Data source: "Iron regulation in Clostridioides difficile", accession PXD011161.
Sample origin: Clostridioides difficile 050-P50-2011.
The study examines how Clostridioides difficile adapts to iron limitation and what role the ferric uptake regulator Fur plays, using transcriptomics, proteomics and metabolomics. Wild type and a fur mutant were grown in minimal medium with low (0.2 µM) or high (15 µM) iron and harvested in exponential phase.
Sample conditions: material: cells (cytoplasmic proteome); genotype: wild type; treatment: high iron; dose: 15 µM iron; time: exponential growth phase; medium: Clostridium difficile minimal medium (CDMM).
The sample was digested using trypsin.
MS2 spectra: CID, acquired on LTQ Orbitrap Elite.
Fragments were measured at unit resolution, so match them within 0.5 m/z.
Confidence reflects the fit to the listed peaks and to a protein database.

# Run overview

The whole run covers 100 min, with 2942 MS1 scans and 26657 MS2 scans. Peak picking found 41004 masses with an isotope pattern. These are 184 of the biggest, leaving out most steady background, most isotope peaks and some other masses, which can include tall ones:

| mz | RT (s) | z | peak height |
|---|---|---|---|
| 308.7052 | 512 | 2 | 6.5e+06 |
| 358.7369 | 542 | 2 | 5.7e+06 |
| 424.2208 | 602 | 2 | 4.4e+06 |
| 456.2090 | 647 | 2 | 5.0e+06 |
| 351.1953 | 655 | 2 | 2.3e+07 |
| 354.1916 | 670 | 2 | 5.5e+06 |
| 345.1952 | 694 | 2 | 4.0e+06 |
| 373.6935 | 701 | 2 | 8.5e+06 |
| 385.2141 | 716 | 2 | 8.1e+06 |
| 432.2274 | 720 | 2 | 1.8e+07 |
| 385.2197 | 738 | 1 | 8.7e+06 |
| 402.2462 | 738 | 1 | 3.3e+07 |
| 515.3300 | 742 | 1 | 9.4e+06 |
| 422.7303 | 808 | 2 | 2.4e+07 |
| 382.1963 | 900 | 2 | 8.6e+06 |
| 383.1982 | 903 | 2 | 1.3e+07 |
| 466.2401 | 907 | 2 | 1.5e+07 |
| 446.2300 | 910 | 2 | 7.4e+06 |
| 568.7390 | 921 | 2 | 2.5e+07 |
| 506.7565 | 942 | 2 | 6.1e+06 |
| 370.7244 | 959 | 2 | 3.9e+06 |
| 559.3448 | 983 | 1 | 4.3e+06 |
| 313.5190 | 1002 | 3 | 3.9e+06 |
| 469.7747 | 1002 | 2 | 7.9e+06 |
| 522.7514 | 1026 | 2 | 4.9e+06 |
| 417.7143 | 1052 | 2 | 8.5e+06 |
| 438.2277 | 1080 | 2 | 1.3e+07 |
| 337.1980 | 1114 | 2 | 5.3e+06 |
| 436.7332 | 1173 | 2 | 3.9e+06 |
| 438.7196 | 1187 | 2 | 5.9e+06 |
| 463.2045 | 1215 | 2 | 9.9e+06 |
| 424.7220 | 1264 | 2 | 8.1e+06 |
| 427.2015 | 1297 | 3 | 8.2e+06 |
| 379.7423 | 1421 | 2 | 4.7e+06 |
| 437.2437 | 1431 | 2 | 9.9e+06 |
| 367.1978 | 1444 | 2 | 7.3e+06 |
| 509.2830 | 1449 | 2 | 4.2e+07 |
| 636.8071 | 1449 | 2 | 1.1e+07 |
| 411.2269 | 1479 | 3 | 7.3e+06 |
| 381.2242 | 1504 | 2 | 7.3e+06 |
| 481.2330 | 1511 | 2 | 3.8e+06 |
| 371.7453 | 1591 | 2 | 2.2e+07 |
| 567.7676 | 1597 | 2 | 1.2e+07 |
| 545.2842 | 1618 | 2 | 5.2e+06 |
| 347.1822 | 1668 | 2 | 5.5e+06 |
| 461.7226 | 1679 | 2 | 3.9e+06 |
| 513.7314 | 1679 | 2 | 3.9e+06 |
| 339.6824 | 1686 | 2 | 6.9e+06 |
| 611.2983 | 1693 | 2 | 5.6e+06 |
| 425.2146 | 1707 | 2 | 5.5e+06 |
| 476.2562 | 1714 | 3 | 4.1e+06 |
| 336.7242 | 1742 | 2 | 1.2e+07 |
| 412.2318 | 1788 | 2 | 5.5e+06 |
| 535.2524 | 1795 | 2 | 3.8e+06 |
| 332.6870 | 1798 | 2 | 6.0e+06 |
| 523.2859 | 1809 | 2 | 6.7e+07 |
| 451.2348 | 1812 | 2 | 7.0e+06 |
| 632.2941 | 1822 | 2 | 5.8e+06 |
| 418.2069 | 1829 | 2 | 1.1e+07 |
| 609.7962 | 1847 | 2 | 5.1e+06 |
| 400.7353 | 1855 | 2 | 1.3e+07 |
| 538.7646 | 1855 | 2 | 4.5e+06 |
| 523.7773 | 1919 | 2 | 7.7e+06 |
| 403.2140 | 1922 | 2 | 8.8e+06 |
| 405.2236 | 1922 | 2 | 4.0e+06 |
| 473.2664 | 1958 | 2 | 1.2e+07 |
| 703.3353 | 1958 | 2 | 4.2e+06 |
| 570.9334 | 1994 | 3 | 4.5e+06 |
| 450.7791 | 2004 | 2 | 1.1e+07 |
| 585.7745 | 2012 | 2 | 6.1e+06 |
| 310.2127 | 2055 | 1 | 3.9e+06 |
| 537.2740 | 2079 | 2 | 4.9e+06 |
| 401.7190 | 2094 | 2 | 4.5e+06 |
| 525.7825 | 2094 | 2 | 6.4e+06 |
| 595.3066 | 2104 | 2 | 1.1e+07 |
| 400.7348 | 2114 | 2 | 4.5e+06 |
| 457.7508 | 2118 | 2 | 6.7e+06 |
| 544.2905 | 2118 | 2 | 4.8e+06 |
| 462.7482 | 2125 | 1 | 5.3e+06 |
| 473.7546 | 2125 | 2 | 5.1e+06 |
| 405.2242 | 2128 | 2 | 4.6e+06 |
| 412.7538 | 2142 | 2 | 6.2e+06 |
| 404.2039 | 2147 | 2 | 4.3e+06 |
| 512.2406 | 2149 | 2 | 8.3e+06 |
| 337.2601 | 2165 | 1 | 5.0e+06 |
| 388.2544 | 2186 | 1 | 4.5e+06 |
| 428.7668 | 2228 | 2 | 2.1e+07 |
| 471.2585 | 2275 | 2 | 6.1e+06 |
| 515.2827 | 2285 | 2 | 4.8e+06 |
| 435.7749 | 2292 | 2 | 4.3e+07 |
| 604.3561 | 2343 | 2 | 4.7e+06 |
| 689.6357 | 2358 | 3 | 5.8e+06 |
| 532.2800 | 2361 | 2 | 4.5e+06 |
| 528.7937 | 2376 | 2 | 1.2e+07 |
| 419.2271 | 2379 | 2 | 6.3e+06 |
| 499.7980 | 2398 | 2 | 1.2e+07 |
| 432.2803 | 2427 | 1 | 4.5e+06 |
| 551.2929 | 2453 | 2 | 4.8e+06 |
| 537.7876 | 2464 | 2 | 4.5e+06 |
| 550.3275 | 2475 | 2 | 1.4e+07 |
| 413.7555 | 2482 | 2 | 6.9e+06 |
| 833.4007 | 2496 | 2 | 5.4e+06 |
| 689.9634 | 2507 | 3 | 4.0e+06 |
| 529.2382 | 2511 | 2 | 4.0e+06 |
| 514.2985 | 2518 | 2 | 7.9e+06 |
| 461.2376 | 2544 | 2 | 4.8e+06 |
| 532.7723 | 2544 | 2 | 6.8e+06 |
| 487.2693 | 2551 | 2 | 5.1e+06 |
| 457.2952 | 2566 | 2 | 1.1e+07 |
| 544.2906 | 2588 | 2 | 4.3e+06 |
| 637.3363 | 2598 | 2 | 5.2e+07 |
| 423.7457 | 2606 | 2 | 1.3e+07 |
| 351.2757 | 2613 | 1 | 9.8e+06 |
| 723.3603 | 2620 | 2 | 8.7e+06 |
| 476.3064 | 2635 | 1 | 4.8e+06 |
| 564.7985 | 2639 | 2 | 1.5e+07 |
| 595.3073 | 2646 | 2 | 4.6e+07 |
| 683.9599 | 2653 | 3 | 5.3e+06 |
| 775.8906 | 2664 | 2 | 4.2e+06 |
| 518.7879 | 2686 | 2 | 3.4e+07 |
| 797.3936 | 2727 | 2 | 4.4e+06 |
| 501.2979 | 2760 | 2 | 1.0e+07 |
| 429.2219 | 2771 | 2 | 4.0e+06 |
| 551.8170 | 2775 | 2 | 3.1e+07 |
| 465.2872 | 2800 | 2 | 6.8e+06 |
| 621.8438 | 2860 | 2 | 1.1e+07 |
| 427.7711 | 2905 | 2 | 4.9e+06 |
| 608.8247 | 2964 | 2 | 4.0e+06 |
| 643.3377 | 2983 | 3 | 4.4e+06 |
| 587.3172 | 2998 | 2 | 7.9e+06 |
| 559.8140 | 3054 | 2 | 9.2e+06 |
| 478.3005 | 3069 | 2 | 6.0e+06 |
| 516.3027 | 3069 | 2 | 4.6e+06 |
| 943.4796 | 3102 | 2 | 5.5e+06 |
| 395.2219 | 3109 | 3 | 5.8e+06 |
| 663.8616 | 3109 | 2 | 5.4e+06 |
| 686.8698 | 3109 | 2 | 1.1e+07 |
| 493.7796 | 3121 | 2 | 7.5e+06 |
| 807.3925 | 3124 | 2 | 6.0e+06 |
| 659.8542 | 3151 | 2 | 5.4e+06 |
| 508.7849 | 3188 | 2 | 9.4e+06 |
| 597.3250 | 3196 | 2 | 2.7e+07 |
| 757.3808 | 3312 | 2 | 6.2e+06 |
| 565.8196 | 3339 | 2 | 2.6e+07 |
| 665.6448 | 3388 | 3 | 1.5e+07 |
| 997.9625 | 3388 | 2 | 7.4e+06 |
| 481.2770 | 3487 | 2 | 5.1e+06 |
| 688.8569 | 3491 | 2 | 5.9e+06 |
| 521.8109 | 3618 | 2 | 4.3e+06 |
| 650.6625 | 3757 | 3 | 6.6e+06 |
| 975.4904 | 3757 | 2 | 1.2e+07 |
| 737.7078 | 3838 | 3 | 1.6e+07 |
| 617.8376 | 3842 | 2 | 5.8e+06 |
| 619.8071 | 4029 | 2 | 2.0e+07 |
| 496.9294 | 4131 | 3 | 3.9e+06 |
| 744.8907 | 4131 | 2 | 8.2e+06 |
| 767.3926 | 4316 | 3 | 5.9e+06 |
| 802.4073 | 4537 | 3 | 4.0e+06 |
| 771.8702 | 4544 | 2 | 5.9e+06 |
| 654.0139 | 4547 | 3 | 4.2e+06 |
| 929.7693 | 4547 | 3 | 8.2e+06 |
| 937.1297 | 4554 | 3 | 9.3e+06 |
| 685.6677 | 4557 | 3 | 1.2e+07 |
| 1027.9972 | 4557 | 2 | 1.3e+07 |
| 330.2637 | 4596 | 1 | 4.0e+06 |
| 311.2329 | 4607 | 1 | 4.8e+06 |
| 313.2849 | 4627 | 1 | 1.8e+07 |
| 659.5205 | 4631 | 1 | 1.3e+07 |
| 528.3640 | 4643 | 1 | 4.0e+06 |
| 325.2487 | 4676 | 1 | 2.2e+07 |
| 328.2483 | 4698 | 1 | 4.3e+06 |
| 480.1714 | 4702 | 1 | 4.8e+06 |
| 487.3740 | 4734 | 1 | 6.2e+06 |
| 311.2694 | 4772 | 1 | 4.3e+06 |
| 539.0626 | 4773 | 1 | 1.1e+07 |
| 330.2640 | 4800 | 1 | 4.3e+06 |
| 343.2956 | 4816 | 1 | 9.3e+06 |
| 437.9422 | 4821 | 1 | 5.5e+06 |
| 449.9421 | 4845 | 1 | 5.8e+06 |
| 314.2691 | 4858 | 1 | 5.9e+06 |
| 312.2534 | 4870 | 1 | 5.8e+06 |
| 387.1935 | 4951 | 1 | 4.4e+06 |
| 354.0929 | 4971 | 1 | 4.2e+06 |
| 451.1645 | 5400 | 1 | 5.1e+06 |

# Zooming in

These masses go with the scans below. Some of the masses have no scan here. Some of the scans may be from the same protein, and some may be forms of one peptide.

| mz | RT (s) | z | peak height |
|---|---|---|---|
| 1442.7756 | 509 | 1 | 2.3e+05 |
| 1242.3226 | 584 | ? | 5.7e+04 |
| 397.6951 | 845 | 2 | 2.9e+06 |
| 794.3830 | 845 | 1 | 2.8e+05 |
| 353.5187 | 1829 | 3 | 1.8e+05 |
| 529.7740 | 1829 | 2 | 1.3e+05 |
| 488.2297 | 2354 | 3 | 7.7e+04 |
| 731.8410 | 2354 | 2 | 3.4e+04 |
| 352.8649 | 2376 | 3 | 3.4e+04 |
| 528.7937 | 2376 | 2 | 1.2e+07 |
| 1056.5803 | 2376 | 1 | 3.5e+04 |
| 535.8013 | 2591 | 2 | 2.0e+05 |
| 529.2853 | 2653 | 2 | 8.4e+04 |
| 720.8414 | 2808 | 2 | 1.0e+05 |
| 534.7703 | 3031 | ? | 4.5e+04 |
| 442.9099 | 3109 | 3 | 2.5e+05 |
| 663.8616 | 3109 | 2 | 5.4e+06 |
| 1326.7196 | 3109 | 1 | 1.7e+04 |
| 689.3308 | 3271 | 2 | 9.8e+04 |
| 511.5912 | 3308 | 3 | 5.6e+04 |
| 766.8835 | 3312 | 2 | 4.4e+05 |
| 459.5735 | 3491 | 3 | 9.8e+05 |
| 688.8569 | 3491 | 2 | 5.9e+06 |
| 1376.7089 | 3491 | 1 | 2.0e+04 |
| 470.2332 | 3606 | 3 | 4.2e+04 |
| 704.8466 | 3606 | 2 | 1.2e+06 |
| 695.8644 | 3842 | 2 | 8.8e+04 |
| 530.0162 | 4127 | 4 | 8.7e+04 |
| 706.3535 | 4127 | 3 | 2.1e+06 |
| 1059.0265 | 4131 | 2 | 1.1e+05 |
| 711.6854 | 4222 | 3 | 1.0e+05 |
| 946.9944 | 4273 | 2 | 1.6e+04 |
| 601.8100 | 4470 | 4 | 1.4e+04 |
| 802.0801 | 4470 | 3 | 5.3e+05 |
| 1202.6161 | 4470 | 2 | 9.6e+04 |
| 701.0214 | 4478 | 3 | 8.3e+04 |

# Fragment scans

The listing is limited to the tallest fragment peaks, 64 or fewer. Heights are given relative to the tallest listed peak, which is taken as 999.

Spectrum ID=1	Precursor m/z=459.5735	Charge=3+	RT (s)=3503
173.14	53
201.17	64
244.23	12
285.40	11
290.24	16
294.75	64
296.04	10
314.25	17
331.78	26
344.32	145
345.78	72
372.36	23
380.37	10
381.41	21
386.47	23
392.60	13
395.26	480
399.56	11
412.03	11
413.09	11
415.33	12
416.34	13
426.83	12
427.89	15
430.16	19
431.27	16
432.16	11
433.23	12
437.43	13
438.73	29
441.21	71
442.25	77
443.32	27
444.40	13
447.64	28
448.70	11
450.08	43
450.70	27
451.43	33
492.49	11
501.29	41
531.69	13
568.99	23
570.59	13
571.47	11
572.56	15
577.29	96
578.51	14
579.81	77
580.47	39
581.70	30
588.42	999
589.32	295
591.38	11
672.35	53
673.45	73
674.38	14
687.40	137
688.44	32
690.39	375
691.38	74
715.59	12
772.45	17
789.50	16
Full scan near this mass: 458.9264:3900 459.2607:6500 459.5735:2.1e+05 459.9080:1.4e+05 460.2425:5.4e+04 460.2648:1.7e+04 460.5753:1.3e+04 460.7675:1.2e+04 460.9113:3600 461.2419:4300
Rank 1: TVFDNLVSEQPK [very high]
Source protein: Pyruvate:ferredoxin oxidoreductase (pfo, Q183B6)
What each peak is: 173.14 (a2); 201.17 (b2); 294.75 (y5++); 344.32 (y6++); 345.78 (b6++); 372.36 (y3); 395.26 (b7++); 438.73 (b8++); 501.29 (y4); 577.29 (b5); 588.42 (y5); 589.32 (y5 M+1); 672.35 (b6-H2O); 687.40 (y6); 688.44 (y6 M+1); 690.39 (b6); 691.38 (b6 M+1)

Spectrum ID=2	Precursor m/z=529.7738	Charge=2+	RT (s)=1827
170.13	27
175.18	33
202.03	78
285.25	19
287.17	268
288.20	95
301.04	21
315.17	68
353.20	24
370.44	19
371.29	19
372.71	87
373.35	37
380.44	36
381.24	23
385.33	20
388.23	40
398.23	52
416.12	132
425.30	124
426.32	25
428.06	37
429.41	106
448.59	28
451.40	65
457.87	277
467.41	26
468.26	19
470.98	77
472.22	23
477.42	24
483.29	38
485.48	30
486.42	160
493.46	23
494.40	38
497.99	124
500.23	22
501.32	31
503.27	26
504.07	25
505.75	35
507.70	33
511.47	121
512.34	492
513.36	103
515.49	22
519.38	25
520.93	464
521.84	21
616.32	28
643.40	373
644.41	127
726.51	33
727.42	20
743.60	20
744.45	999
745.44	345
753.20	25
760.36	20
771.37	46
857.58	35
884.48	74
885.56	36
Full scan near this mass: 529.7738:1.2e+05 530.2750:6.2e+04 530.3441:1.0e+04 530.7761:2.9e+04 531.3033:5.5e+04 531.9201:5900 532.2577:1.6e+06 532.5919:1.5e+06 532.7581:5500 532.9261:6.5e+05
Rank 1: SGGITMSHLR [very high]
Source protein: Pyruvate:ferredoxin oxidoreductase (pfo, Q183B6)
What each peak is: 175.18 (y1); 202.03 (b3); 287.17 (a4); 288.20 (y2); 315.17 (b4); 372.71 (y6++); 388.23 (a5); 398.23 (b5-H2O); 416.12 (b5); 425.30 (y3); 426.32 (y3 M+1); 429.41 (y7++); 457.87 (y8++); 486.42 (y9++); 494.40 (y4-H2O); 512.34 (y4); 513.36 (y4 M+1); 520.93 (precursor-H2O++); 616.32 (b7-H2O); 643.40 (y5); 644.41 (y5 M+1); 744.45 (y6); 745.44 (y6 M+1); 771.37 (b8); 857.58 (y7); 884.48 (b9); 885.56 (b9 M+1)

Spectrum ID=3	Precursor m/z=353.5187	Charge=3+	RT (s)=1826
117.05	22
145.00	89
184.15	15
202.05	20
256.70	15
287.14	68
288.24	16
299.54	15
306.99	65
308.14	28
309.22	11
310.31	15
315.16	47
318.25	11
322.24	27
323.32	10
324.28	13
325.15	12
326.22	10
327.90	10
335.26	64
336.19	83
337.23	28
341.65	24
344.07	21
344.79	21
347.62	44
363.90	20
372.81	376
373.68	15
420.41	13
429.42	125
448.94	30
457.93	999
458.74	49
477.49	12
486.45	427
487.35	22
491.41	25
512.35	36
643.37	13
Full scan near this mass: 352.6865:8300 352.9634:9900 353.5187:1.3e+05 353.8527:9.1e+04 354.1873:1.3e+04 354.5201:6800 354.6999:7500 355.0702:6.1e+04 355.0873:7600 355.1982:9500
Same neutral mass as scan 2, in a different charge state and at about the same time. The peaks in common include that scan's b4, y4, y6++, y7++, y8++ and y9++.
Rank 1: SGGITMSHLR [very high]
Source protein: Pyruvate:ferredoxin oxidoreductase (pfo, Q183B6)
What each peak is: 117.05 (a2); 145.00 (b2); 315.16 (b4); 322.24 (y5++); 347.62 (precursor-H2O+++); 372.81 (y6++); 429.42 (y7++); 457.93 (y8++); 486.45 (y9++); 512.35 (y4)

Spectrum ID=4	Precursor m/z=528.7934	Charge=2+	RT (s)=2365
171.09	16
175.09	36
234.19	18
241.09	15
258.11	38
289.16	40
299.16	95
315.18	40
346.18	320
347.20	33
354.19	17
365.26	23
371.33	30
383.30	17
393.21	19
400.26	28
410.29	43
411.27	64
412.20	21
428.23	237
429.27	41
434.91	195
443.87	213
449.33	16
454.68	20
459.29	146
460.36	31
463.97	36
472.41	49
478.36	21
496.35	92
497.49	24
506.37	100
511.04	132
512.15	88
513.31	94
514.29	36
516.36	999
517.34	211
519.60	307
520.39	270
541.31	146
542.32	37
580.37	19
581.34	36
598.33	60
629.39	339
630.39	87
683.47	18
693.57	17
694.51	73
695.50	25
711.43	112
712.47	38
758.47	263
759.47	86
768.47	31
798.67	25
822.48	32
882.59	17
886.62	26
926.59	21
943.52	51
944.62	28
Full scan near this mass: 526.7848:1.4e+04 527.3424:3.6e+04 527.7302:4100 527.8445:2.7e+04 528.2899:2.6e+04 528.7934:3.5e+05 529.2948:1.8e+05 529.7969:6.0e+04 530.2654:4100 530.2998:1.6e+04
Rank 1: LGQEIGLGNR [very high]
Source protein: Pyruvate:ferredoxin oxidoreductase (pfo, Q183B6)
What each peak is: 171.09 (b2); 175.09 (y1); 289.16 (y2); 299.16 (b3); 315.18 (y6++); 346.18 (y3); 400.26 (a4); 410.29 (b4-H2O); 411.27 (b4-NH3); 412.20 (b4-NH3 M+1); 428.23 (b4); 429.27 (b4 M+1); 434.91 (y8-H2O++); 443.87 (y8++); 459.29 (y4); 460.36 (y4 M+1); 472.41 (y9++); 513.31 (a5); 516.36 (y5); 517.34 (y5 M+1); 519.60 (precursor-H2O++); 541.31 (b5); 542.32 (b5 M+1); 580.37 (b6-H2O); 581.34 (b6-NH3); 598.33 (b6); 629.39 (y6); 630.39 (y6 M+1); 711.43 (b7); 712.47 (b7 M+1); 758.47 (y7); 759.47 (y7 M+1); 768.47 (b8); 886.62 (y8); 943.52 (y9); 944.62 (y9 M+1)

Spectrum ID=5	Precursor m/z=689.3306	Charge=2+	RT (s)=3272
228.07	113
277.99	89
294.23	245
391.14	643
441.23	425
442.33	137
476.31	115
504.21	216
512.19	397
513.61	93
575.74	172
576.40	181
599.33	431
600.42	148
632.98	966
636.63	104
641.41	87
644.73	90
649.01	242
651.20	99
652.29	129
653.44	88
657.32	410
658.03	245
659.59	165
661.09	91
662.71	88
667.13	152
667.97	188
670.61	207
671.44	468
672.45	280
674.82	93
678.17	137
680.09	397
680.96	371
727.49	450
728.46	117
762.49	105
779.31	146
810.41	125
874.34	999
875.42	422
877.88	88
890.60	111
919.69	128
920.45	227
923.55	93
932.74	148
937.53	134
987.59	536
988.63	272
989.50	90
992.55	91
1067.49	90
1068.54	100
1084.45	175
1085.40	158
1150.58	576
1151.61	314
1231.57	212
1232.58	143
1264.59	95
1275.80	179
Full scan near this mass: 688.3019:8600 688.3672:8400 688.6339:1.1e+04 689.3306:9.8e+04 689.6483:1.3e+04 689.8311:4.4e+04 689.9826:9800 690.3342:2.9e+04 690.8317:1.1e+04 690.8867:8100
Rank 1: INM(+31.99)IM(+15.99)QSAFFK [high]
Source protein: Pyruvate:ferredoxin oxidoreductase (pfo, Q183B6)
What each peak is: 228.07 (b2); 294.23 (y2); 391.14 (b3); 441.23 (y3); 442.33 (y3 M+1); 476.31 (a4); 504.21 (b4); 512.19 (y4); 575.74 (y9++); 599.33 (y5); 600.42 (y5 M+1); 632.98 (y10++); 651.20 (b5); 680.09 (precursor-H2O++); 727.49 (y6); 728.46 (y6 M+1); 779.31 (b6); 874.34 (y7); 875.42 (y7 M+1); 920.45 (b8-NH3); 937.53 (b8); 987.59 (y8); 988.63 (y8 M+1); 1067.49 (b9-NH3); 1084.45 (b9); 1150.58 (y9); 1151.61 (y9 M+1); 1231.57 (b10); 1232.58 (b10 M+1); 1264.59 (y10)

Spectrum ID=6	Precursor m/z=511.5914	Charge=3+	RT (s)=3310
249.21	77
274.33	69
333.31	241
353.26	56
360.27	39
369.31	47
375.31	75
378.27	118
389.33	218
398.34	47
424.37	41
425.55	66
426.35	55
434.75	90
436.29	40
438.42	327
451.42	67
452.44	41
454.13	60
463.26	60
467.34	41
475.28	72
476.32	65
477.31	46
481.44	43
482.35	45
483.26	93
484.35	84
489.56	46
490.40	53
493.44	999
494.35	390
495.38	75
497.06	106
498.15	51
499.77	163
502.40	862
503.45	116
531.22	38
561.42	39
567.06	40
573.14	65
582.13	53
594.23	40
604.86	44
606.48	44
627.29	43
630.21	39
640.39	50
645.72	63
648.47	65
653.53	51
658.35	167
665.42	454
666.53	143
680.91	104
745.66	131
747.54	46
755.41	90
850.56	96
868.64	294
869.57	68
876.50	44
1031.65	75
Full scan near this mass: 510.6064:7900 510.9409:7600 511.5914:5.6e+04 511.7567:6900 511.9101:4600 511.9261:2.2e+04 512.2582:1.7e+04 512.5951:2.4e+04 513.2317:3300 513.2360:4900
Rank 1: EPGSTGEPLYLDVR [very high]
Source protein: Pyruvate:ferredoxin oxidoreductase (pfo, Q183B6)
What each peak is: 274.33 (y2); 333.31 (y5++); 353.26 (b4-H2O); 378.27 (b8++); 389.33 (y3); 434.75 (b9++); 438.42 (y7++); 502.40 (y4); 503.45 (y4 M+1); 640.39 (b7-H2O); 648.47 (y5-NH3); 658.35 (b7); 665.42 (y5); 666.53 (y5 M+1); 755.41 (b8); 850.56 (b9-H2O); 868.64 (b9); 869.57 (b9 M+1); 1031.65 (b10)

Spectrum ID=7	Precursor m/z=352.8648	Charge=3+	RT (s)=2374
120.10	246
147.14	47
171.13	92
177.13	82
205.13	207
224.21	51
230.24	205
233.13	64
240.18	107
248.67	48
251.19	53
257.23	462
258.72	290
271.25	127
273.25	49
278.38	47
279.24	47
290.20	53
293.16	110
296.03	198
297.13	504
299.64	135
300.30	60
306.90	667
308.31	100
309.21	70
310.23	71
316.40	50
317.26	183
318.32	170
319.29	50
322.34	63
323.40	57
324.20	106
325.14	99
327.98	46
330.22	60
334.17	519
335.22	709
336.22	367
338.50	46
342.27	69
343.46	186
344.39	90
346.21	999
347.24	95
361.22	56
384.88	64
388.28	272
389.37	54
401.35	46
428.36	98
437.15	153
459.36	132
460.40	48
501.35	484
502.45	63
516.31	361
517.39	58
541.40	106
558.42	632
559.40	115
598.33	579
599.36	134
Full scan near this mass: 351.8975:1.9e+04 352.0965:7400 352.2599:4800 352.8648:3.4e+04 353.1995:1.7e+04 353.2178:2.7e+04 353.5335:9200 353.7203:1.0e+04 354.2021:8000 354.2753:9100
Same neutral mass as scan 4, in a different charge state and at about the same time. The peaks in common include scan 4's b2, b4, b5, b6, y3, y4 and y5.
Rank 1: LGQEIGLGNR [very high]
Source protein: Pyruvate:ferredoxin oxidoreductase (pfo, Q183B6)
What each peak is: 171.13 (b2); 230.24 (y4++); 258.72 (y5++); 271.25 (a3 or b5++); 299.64 (b6++); 346.21 (y3); 384.88 (b8++); 428.36 (b4); 459.36 (y4); 460.40 (y4 M+1); 516.31 (y5); 517.39 (y5 M+1); 541.40 (b5); 598.33 (b6); 599.36 (b6 M+1)

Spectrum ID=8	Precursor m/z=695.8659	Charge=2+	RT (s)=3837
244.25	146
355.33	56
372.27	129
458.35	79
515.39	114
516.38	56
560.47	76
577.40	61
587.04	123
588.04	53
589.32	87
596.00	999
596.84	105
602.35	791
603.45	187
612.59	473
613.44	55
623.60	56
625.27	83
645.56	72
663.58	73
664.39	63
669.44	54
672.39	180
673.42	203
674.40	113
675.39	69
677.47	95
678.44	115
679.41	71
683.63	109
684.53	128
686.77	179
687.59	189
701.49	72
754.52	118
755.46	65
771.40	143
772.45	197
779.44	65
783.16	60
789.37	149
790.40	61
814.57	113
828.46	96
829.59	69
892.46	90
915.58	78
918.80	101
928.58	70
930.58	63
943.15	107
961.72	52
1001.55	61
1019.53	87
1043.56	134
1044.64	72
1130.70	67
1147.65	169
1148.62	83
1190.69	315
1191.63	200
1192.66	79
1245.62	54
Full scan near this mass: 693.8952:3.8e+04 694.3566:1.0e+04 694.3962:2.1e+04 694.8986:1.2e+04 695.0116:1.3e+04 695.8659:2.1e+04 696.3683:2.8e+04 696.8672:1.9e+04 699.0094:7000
Relative to scan 1, the neutral mass is about 14.02 Da heavier. Recurring here: scan 1's b5 and y3. Moved by the same mass: that scan's y4 to 515.39, y5 to 602.35, y6 to 701.49.
Rank 1: TVFDNLVSE(+14.02)QPK [high]
Source protein: Pyruvate:ferredoxin oxidoreductase (pfo, Q183B6)
What each peak is: 244.25 (y2); 355.33 (y3-NH3); 372.27 (y3); 515.39 (y4); 577.40 (b5); 587.04 (y10-H2O++); 596.00 (y10++); 602.35 (y5); 603.45 (y5 M+1); 645.56 (y11++); 672.39 (b6-H2O); 673.42 (b6-NH3); 674.40 (b6-NH3 M+1); 686.77 (precursor-H2O++); 701.49 (y6); 771.40 (b7-H2O); 772.45 (b7-NH3); 789.37 (b7); 790.40 (b7 M+1); 814.57 (y7); 928.58 (y8); 1001.55 (b9-H2O); 1019.53 (b9); 1043.56 (y9); 1044.64 (y9 M+1); 1130.70 (b10-NH3); 1147.65 (b10); 1148.62 (b10 M+1); 1190.69 (y10); 1191.63 (y10 M+1)

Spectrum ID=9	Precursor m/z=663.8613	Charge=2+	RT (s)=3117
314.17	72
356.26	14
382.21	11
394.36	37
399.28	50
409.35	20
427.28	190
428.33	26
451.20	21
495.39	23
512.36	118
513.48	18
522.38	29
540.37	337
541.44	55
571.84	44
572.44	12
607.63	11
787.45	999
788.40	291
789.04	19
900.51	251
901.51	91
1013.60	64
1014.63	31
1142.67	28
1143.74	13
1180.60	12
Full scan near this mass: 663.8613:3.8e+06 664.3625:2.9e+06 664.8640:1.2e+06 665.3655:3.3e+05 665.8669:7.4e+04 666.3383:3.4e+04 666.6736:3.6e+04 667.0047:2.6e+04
Rank 1: LAEIIPEEDAVK [very high]
Source protein: Pyruvate:ferredoxin oxidoreductase (pfo, Q183B6)
What each peak is: 314.17 (b3); 394.36 (y7++); 399.28 (a4); 409.35 (b4-H2O); 427.28 (b4); 428.33 (b4 M+1); 512.36 (a5); 522.38 (b5-H2O); 540.37 (b5); 541.44 (b5 M+1); 571.84 (y10++); 787.45 (y7); 788.40 (y7 M+1); 900.51 (y8); 901.51 (y8 M+1); 1013.60 (y9); 1014.63 (y9 M+1); 1142.67 (y10); 1143.74 (y10 M+1); 1180.60 (b11)

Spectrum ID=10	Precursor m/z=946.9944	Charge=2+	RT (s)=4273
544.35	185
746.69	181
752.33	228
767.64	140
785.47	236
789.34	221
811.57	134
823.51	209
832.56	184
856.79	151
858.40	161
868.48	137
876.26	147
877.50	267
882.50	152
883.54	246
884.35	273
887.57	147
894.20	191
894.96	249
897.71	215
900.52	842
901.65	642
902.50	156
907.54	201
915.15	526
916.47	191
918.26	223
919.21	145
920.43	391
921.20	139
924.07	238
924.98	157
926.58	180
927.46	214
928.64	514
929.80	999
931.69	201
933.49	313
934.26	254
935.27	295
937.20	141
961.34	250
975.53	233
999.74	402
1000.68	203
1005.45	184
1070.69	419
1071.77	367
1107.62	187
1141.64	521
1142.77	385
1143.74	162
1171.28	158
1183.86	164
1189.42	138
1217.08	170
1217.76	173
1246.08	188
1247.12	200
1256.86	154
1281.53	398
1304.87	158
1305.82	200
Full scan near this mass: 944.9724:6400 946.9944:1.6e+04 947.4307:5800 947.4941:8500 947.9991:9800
Rank 1: IVN(+0.98)M(+15.99)NYAAVDAGINALVK [low] / IVNM(+15.99)N(+0.98)YAAVDAGINALVK [very low]
Localization is not certain.
Source protein: Pyruvate:ferredoxin oxidoreductase (pfo, Q183B6)
What each peak is, taking the likeliest candidate: 544.35 (y5); 752.33 (b6); 785.47 (y8); 823.51 (b7); 882.50 (y9-H2O); 900.52 (y9); 975.53 (b9-H2O); 999.74 (y10); 1000.68 (y10 M+1); 1070.69 (y11); 1141.64 (y12); 1142.77 (y12 M+1); 1304.87 (y13)

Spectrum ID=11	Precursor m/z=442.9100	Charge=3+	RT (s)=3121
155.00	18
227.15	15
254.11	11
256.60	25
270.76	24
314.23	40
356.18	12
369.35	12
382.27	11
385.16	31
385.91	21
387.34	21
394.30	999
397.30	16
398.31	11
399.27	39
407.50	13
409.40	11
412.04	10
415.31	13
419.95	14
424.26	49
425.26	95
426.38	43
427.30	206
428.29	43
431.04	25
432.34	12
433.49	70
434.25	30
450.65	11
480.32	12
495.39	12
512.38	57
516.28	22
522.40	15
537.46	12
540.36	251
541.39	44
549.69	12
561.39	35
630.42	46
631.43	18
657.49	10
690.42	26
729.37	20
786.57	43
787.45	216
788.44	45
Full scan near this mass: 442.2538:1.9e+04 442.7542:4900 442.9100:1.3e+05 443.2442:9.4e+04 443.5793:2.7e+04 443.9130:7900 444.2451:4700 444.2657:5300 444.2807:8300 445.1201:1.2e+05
Same neutral mass as scan 9, in a different charge state and at about the same time. The peaks in common include scan 9's b3, b4, b5, y7 and y7++.
Rank 1: LAEIIPEEDAVK [very high]
Source protein: Pyruvate:ferredoxin oxidoreductase (pfo, Q183B6)
What each peak is: 314.23 (b3); 394.30 (y7++); 399.27 (a4); 427.30 (b4); 428.29 (b4 M+1); 512.38 (a5); 540.36 (b5); 561.39 (y5); 690.42 (y6); 787.45 (y7); 788.44 (y7 M+1)

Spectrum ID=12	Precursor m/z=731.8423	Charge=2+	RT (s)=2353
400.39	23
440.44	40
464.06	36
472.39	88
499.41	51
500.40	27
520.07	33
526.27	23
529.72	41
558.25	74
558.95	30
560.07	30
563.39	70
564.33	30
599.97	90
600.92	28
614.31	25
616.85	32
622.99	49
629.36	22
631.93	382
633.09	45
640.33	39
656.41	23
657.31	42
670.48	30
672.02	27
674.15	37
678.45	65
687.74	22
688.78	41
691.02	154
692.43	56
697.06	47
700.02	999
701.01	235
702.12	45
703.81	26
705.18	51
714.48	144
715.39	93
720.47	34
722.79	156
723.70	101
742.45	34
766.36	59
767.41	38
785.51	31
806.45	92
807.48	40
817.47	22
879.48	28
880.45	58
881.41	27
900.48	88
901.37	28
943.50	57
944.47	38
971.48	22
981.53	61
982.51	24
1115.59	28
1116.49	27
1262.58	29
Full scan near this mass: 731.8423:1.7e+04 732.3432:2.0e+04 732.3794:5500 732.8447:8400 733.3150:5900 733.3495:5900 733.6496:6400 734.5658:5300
Rank 1: SIFGDHQDVM(+15.99)AAR [very high]
Source protein: Pyruvate:ferredoxin oxidoreductase (pfo, Q183B6)
What each peak is: 472.39 (y8++); 563.39 (y5); 564.33 (y5 M+1); 629.36 (a6); 631.93 (y11++); 657.31 (b6); 678.45 (y6); 722.79 (precursor-H2O++); 785.51 (b7); 806.45 (y7); 807.48 (y7 M+1); 900.48 (b8); 901.37 (b8 M+1); 943.50 (y8); 944.47 (y8 M+1); 981.53 (b9-H2O); 1115.59 (y10); 1262.58 (y11)

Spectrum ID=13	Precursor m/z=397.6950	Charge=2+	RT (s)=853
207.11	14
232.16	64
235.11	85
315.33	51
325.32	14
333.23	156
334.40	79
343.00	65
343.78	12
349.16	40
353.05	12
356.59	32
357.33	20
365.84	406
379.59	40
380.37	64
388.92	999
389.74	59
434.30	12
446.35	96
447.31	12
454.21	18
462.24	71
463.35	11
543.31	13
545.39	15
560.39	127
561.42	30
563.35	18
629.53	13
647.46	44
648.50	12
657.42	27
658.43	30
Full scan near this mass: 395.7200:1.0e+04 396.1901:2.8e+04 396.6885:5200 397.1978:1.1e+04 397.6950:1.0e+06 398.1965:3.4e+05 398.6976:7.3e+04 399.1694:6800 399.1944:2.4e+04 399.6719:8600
Rank 1: M(+15.99)SNLTGR [very high]
Source protein: Pyruvate:ferredoxin oxidoreductase (pfo, Q183B6)
What each peak is: 232.16 (y2); 235.11 (b2); 333.23 (y3); 349.16 (b3); 388.92 (precursor-H2O++); 446.35 (y4); 447.31 (y4 M+1); 462.24 (b4); 463.35 (b4 M+1); 560.39 (y5); 561.42 (y5 M+1); 647.46 (y6); 648.50 (y6 M+1)

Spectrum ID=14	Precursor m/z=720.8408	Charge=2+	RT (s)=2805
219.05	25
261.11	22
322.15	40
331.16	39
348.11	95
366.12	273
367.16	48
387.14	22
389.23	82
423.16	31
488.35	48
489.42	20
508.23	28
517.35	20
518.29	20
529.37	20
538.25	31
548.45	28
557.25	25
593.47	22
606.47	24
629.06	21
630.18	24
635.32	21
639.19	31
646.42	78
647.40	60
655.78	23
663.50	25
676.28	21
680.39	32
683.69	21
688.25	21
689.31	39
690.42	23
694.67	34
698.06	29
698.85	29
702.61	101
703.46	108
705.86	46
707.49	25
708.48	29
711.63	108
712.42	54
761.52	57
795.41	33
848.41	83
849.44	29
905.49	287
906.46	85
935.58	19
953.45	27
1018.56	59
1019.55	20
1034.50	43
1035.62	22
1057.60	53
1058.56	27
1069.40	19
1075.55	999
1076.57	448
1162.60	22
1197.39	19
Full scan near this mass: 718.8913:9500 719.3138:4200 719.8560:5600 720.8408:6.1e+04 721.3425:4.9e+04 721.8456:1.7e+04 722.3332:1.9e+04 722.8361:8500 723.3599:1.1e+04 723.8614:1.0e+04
Rank 1: FW(+31.99)GLGSDGTVGANK [high]
Source protein: Pyruvate:ferredoxin oxidoreductase (pfo, Q183B6)
What each peak is: 261.11 (y2); 348.11 (b2-H2O); 366.12 (b2); 367.16 (b2 M+1); 389.23 (y4); 423.16 (b3); 488.35 (y5); 489.42 (y5 M+1); 508.23 (a4); 518.29 (b4-H2O); 646.42 (y7); 680.39 (b6); 711.63 (precursor-H2O++); 761.52 (y8); 795.41 (b7); 848.41 (y9); 849.44 (y9 M+1); 905.49 (y10); 906.46 (y10 M+1); 953.45 (b9); 1018.56 (y11); 1019.55 (y11 M+1); 1034.50 (b10-H2O); 1035.62 (b10-H2O M+1); 1057.60 (y12-H2O); 1075.55 (y12); 1076.57 (y12 M+1); 1162.60 (b12-H2O)

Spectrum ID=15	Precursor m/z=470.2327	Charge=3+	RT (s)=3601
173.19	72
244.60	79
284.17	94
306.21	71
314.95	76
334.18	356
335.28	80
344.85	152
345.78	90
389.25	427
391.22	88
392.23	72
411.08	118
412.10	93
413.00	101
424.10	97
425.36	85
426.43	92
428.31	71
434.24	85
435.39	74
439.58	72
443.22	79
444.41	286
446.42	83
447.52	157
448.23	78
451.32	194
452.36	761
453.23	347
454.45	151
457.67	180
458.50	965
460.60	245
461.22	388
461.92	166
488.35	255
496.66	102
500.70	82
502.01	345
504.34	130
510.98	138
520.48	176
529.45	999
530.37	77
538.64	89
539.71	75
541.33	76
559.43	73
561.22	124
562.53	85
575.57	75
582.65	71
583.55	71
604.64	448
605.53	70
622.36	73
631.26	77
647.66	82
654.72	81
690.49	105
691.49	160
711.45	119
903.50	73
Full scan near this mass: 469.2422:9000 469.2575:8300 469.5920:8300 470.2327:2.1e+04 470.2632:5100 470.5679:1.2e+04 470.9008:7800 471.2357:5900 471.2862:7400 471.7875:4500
Relative to scan 14, this peptide measures about 31.99 Da lighter. Recurring here: scan 14's y4 and y5. Shifted by that mass: that scan's b2 to 334.18, b3 to 391.22.
Rank 1: FWGLGSDGTVGANK [very high]
Source protein: Pyruvate:ferredoxin oxidoreductase (pfo, Q183B6)
What each peak is: 244.60 (y5++); 306.21 (a2); 334.18 (b2); 389.25 (y4); 391.22 (b3); 444.41 (y10-H2O++); 452.36 (b9-H2O++); 461.22 (b9++); 488.35 (y5); 502.01 (b10-H2O++); 504.34 (b4); 510.98 (b10++); 529.45 (y12-H2O++); 538.64 (y12++); 561.22 (b5); 622.36 (y13-H2O++); 903.50 (b9-H2O)

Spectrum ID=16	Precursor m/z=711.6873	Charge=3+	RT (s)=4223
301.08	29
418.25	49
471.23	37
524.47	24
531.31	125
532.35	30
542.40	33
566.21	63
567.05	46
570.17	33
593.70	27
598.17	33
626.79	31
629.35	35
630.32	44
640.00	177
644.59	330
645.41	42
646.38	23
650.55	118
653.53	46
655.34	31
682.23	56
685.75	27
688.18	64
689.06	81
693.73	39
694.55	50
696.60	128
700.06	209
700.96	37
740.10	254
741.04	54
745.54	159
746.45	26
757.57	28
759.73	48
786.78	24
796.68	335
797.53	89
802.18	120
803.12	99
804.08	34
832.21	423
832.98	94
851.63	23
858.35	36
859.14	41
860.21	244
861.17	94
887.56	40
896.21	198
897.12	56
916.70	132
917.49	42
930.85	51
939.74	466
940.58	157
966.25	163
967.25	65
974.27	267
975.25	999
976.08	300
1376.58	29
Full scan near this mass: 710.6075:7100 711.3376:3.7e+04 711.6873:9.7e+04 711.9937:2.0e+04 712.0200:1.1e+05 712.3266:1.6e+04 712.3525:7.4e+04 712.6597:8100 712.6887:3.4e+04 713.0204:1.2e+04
Rank 1: ALASQALSIFGDHQDVM(+31.99)AAR [high]
Source protein: Pyruvate:ferredoxin oxidoreductase (pfo, Q183B6)
What each peak is: 471.23 (b5); 531.31 (y14+++); 542.40 (b6); 566.21 (y10++); 640.00 (y11++); 650.55 (y18+++); 655.34 (b7); 696.60 (y12++); 740.10 (y13++); 796.68 (y14++); 832.21 (y15++); 896.21 (y16++); 939.74 (y17++); 975.25 (y18++)

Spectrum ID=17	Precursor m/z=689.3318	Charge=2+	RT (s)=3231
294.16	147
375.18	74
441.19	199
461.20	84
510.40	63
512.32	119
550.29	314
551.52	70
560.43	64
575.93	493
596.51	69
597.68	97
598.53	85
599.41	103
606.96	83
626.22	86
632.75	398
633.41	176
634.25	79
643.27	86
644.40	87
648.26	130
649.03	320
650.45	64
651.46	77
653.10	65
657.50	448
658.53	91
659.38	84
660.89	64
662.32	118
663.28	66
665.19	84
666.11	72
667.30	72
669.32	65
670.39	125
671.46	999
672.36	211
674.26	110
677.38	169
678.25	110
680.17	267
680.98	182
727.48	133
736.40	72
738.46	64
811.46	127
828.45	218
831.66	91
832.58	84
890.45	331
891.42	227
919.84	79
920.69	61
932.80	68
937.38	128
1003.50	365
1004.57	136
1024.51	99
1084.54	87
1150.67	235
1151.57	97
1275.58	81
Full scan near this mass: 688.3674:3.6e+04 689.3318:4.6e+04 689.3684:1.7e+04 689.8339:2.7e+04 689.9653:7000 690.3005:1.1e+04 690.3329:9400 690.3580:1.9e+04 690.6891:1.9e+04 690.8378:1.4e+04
The same precursor as scan 5. A modification may sit on another residue here, which would move the fragments between the two sites. Recurring here: scan 5's y2, y3, y4, y5, y6, y9, y9++ and y10++.
Rank 1: INM(+15.99)IM(+31.99)QSAFFK [high]
Source protein: Pyruvate:ferredoxin oxidoreductase (pfo, Q183B6)
What each peak is: 294.16 (y2); 375.18 (b3); 441.19 (y3); 512.32 (y4); 575.93 (y9++); 599.41 (y5); 632.75 (y10++); 651.46 (b5); 680.17 (precursor-H2O++); 727.48 (y6); 890.45 (y7); 891.42 (y7 M+1); 937.38 (b8); 1003.50 (y8); 1004.57 (y8 M+1); 1084.54 (b9); 1150.67 (y9); 1151.57 (y9 M+1)

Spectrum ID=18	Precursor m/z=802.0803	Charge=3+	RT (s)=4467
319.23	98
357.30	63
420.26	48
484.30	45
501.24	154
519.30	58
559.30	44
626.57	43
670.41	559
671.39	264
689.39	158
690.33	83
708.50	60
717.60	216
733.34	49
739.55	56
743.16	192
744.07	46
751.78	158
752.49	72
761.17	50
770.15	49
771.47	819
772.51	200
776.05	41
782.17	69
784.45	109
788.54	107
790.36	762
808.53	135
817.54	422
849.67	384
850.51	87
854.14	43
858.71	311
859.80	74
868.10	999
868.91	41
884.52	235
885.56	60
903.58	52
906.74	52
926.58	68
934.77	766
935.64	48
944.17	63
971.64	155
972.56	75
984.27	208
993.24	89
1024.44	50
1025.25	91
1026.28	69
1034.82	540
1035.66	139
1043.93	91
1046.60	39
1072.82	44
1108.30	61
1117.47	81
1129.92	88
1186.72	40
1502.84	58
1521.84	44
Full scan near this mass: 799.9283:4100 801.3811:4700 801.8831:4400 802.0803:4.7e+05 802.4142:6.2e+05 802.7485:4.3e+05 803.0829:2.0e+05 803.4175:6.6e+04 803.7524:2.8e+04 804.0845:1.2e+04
Rank 1: NGFTVGIVDDVTNTSLTPSEPIK [very high]
Source protein: Pyruvate:ferredoxin oxidoreductase (pfo, Q183B6)
What each peak is: 319.23 (b3); 357.30 (y3); 420.26 (b4); 501.24 (b5-H2O); 519.30 (b5); 670.41 (y6); 689.39 (b7); 690.33 (b7 M+1); 708.50 (b14-H2O++); 717.60 (b14++); 751.78 (y14++ or b15-H2O++); 771.47 (y7); 772.51 (y7 M+1); 788.54 (b8); 808.53 (b16-H2O++); 817.54 (b16++); 849.67 (y16-H2O++); 858.71 (y16++); 868.10 (b17++); 884.52 (y8); 903.58 (b9); 934.77 (y18-H2O++); 971.64 (y9); 972.56 (y9 M+1); 984.27 (y19-H2O++); 993.24 (y19++); 1024.44 (b20++); 1034.82 (y20-H2O++); 1043.93 (y20++); 1108.30 (y21-H2O++); 1117.47 (y21++ or b11); 1129.92 (b22++); 1186.72 (y11); 1502.84 (b15-H2O)

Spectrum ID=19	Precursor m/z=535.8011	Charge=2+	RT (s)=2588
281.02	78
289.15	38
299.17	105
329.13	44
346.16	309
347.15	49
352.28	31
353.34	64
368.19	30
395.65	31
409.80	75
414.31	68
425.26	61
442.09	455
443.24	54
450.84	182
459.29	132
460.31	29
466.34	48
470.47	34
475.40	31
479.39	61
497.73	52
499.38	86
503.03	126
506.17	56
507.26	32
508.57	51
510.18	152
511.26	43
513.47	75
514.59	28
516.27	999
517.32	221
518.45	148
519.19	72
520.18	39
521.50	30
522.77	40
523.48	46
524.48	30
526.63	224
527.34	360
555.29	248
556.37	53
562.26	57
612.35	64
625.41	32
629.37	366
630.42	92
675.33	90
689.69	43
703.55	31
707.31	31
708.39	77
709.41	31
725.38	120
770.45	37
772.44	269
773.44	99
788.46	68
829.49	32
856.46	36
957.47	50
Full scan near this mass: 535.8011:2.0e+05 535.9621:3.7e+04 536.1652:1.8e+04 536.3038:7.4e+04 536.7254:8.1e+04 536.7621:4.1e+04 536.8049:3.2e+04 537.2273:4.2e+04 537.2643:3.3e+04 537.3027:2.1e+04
Against scan 7, this peptide measures about 14.02 Da heavier. The peaks in common include scan 7's y3, y4 and y5. Moved by the same mass: scan 7's b4 to 442.09, b5 to 555.29.
Rank 1: LGQE(+14.02)IGLGNR [high]
Source protein: Pyruvate:ferredoxin oxidoreductase (pfo, Q183B6)
What each peak is: 289.15 (y2); 299.17 (b3); 329.13 (y3-NH3); 346.16 (y3); 414.31 (a4); 425.26 (b4-NH3); 442.09 (b4); 443.24 (b4 M+1); 450.84 (y8++); 459.29 (y4); 460.31 (y4 M+1); 516.27 (y5); 517.32 (y5 M+1); 526.63 (precursor-H2O++); 555.29 (b5); 556.37 (b5 M+1); 629.37 (y6); 630.42 (y6 M+1); 707.31 (b7-H2O); 708.39 (b7-NH3); 709.41 (b7-NH3 M+1); 725.38 (b7); 772.44 (y7); 773.44 (y7 M+1); 957.47 (y9)

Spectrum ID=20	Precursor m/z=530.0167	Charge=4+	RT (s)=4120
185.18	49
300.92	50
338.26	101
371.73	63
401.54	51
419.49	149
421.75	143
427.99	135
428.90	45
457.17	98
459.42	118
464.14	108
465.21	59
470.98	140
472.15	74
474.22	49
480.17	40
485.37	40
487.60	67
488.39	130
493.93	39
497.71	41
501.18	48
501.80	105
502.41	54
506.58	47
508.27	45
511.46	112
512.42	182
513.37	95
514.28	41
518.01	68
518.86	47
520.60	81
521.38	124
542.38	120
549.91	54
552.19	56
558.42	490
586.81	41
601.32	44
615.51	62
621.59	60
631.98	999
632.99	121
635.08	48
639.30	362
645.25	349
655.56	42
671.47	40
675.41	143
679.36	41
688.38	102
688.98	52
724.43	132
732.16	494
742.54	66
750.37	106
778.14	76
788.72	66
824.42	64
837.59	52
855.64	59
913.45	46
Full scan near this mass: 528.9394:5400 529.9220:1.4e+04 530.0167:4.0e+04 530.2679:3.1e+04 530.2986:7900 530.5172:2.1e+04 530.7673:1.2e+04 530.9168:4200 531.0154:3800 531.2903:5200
Compared with scan 16, this peptide measures about 16.00 Da lighter. Shared peaks include that scan's b5 and b6. Shifted by that mass, divided by the ion's charge: scan 16's y10++ to 558.42, y11++ to 631.98, y12++ to 688.38, y13++ to 732.16, y18+++ to 645.25.
Rank 1: ALASQALSIFGDHQDVM(+15.99)AAR [very high]
Source protein: Pyruvate:ferredoxin oxidoreductase (pfo, Q183B6)
What each peak is: 185.18 (b2); 421.75 (y11+++); 459.42 (y12+++); 464.14 (y4); 470.98 (b5); 488.39 (y13+++); 501.80 (b10++); 521.38 (b11-H2O++); 542.38 (b6); 558.42 (y10++); 631.98 (y11++); 645.25 (y18+++); 688.38 (y12++); 724.43 (b8-H2O); 732.16 (y13++); 742.54 (b8)

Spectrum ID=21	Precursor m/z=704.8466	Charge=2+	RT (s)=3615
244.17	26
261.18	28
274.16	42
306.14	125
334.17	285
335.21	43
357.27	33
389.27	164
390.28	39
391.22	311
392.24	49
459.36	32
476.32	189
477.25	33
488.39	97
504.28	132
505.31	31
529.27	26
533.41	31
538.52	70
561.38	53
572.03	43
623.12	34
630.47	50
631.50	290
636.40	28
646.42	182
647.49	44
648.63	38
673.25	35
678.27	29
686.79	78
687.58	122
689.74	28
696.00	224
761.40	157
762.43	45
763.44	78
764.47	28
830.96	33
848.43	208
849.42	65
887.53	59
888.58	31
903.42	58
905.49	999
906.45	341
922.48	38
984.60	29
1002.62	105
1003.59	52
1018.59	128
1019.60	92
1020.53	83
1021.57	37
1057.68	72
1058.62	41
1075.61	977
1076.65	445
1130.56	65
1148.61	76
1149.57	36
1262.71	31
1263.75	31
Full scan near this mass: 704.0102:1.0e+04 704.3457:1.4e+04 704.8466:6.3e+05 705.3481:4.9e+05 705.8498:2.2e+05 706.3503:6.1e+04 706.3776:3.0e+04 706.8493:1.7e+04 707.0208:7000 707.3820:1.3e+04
Same neutral mass as scan 15, at another charge and at about the same time. The peaks in common include that scan's b2, b3, b4, b5, y4, y5 and y12++.
Rank 1: FWGLGSDGTVGANK [very high]
Source protein: Pyruvate:ferredoxin oxidoreductase (pfo, Q183B6)
What each peak is: 244.17 (y2-NH3); 261.18 (y2); 306.14 (a2); 334.17 (b2); 389.27 (y4); 390.28 (y4 M+1); 391.22 (b3); 392.24 (b3 M+1); 476.32 (a4); 488.39 (y5); 504.28 (b4); 505.31 (b4 M+1); 533.41 (a5); 538.52 (y12++); 561.38 (b5); 630.47 (b6-H2O); 631.50 (y13++); 646.42 (y7); 647.49 (y7 M+1); 696.00 (precursor-H2O++); 761.40 (y8); 762.43 (y8 M+1); 763.44 (b7); 764.47 (b7 M+1); 848.43 (y9); 849.42 (y9 M+1); 887.53 (y10-H2O); 888.58 (y10-H2O M+1); 903.42 (b9-H2O); 905.49 (y10); 906.45 (y10 M+1); 1002.62 (b10-H2O); 1003.59 (b10-H2O M+1); 1018.59 (y11); 1019.60 (y11 M+1); 1020.53 (b10); 1021.57 (b10 M+1); 1057.68 (y12-H2O); 1075.61 (y12); 1076.65 (y12 M+1); 1130.56 (b12-H2O); 1148.61 (b12); 1149.57 (b12 M+1); 1262.71 (b13); 1263.75 (b13 M+1)

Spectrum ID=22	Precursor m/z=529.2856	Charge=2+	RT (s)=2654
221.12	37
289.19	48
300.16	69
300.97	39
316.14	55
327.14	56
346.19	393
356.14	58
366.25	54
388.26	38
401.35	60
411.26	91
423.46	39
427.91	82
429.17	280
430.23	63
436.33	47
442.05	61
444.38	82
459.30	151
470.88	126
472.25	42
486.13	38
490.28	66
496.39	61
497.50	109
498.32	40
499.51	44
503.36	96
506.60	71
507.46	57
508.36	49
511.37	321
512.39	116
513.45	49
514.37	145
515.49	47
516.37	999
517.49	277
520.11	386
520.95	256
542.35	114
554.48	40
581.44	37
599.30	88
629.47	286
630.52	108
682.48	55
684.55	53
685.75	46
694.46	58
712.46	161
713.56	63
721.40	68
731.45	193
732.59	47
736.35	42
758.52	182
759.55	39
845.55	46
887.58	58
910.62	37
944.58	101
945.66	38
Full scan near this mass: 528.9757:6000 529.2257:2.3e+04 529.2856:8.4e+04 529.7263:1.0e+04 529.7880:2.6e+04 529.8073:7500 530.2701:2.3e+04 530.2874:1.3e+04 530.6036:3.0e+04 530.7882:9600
Against scan 7, this peptide measures about 0.98 Da heavier. Shared peaks include that scan's y3, y4 and y5.
Rank 1: LGQ(+0.98)EIGLGNR [very high]
Source protein: Pyruvate:ferredoxin oxidoreductase (pfo, Q183B6)
What each peak is: 289.19 (y2); 300.16 (b3); 346.19 (y3); 401.35 (a4); 411.26 (b4-H2O); 429.17 (b4); 430.23 (b4 M+1); 444.38 (y8++); 459.30 (y4); 514.37 (a5); 516.37 (y5); 517.49 (y5 M+1); 520.11 (precursor-H2O++); 542.35 (b5); 581.44 (b6-H2O); 599.30 (b6); 629.47 (y6); 630.52 (y6 M+1); 694.46 (b7-H2O); 712.46 (b7); 713.56 (b7 M+1); 758.52 (y7); 759.55 (y7 M+1); 887.58 (y8); 944.58 (y9); 945.66 (y9 M+1)

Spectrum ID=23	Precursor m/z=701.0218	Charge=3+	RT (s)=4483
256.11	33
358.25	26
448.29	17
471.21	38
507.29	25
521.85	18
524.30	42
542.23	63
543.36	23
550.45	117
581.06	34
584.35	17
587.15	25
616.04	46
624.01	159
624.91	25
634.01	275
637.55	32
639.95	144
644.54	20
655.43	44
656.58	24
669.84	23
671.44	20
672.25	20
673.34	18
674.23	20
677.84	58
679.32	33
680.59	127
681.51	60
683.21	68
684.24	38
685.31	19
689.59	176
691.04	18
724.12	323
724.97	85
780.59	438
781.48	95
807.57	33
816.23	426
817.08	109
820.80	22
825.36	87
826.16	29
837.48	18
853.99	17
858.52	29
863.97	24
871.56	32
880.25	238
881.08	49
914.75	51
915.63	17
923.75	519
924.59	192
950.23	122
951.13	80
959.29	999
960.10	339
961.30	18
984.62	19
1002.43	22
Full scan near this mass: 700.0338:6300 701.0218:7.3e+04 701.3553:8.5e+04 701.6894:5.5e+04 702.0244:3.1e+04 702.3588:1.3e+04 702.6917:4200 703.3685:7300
Relative to scan 20, the neutral mass is about 15.99 Da lighter. Recurring here: scan 20's b5 and b6. Shifted by that mass, divided by the ion's charge: that scan's y10++ to 550.45, y11++ to 624.01, y12++ to 680.59, y13++ to 724.12, y18+++ to 639.95.
Rank 1: ALASQALSIFGDHQDVMAAR [very high]
Source protein: Pyruvate:ferredoxin oxidoreductase (pfo, Q183B6)
What each peak is: 256.11 (b3); 471.21 (b5); 524.30 (b6-H2O); 542.23 (b6); 543.36 (b6 M+1); 550.45 (y10++); 624.01 (y11++); 639.95 (y18+++); 655.43 (b7); 680.59 (y12++); 724.12 (y13++); 780.59 (y14++); 816.23 (y15++); 880.25 (y16++); 923.75 (y17++); 950.23 (y18-H2O++); 959.29 (y18++); 1002.43 (b10)

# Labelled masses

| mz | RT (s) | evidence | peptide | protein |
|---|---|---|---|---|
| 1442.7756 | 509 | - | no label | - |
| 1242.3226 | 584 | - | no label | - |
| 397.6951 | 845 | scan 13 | M(+15.99)SNLTGR | pfo |
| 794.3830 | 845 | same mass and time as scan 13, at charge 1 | M(+15.99)SNLTGR | pfo |
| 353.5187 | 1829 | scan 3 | SGGITMSHLR | pfo |
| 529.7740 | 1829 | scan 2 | SGGITMSHLR | pfo |
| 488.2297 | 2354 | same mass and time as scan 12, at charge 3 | SIFGDHQDVM(+15.99)AAR | pfo |
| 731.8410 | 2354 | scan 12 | SIFGDHQDVM(+15.99)AAR | pfo |
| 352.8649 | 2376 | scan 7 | LGQEIGLGNR | pfo |
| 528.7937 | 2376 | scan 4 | LGQEIGLGNR | pfo |
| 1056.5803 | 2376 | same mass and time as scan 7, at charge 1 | LGQEIGLGNR | pfo |
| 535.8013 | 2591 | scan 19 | LGQE(+14.02)IGLGNR | pfo |
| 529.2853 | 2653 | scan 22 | LGQ(+0.98)EIGLGNR | pfo |
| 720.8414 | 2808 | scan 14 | FW(+31.99)GLGSDGTVGANK | pfo |
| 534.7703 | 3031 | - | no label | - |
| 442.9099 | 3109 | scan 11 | LAEIIPEEDAVK | pfo |
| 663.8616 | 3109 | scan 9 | LAEIIPEEDAVK | pfo |
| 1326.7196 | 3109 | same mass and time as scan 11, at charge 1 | LAEIIPEEDAVK | pfo |
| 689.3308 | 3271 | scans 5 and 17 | INM(+31.99)IM(+15.99)QSAFFK | pfo |
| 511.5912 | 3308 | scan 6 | EPGSTGEPLYLDVR | pfo |
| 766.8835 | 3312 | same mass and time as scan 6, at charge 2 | EPGSTGEPLYLDVR | pfo |
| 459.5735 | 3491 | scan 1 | TVFDNLVSEQPK | pfo |
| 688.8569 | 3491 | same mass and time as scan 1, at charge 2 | TVFDNLVSEQPK | pfo |
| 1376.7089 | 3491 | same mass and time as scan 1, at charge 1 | TVFDNLVSEQPK | pfo |
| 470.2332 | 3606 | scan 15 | FWGLGSDGTVGANK | pfo |
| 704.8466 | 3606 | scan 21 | FWGLGSDGTVGANK | pfo |
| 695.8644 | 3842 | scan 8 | TVFDNLVSE(+14.02)QPK | pfo |
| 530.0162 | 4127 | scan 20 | ALASQALSIFGDHQDVM(+15.99)AAR | pfo |
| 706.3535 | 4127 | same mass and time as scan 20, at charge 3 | ALASQALSIFGDHQDVM(+15.99)AAR | pfo |
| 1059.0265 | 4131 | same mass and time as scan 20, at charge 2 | ALASQALSIFGDHQDVM(+15.99)AAR | pfo |
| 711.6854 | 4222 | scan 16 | ALASQALSIFGDHQDVM(+31.99)AAR | pfo |
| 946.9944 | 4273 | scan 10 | IVN(+0.98)M(+15.99)NYAAVDAGINALVK (site uncertain) | pfo |
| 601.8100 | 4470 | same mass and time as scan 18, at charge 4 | NGFTVGIVDDVTNTSLTPSEPIK | pfo |
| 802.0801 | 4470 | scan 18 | NGFTVGIVDDVTNTSLTPSEPIK | pfo |
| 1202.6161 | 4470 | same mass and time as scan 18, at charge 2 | NGFTVGIVDDVTNTSLTPSEPIK | pfo |
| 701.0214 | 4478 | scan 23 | ALASQALSIFGDHQDVMAAR | pfo |

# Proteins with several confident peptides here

- Scans 1, 2, 3, 4, 5, 6, 7, 8, 9, 10, 11, 12, 13, 14, 15, 16, 17, 18, 19, 20, 21, 22 and 23: 12 peptides of Pyruvate:ferredoxin oxidoreductase (pfo, Q183B6). These scans cover residues 115-134, 250-256, 332-345, 376-410, 421-434, 459-468, 547-579 and 596-613 of its 1179 residues.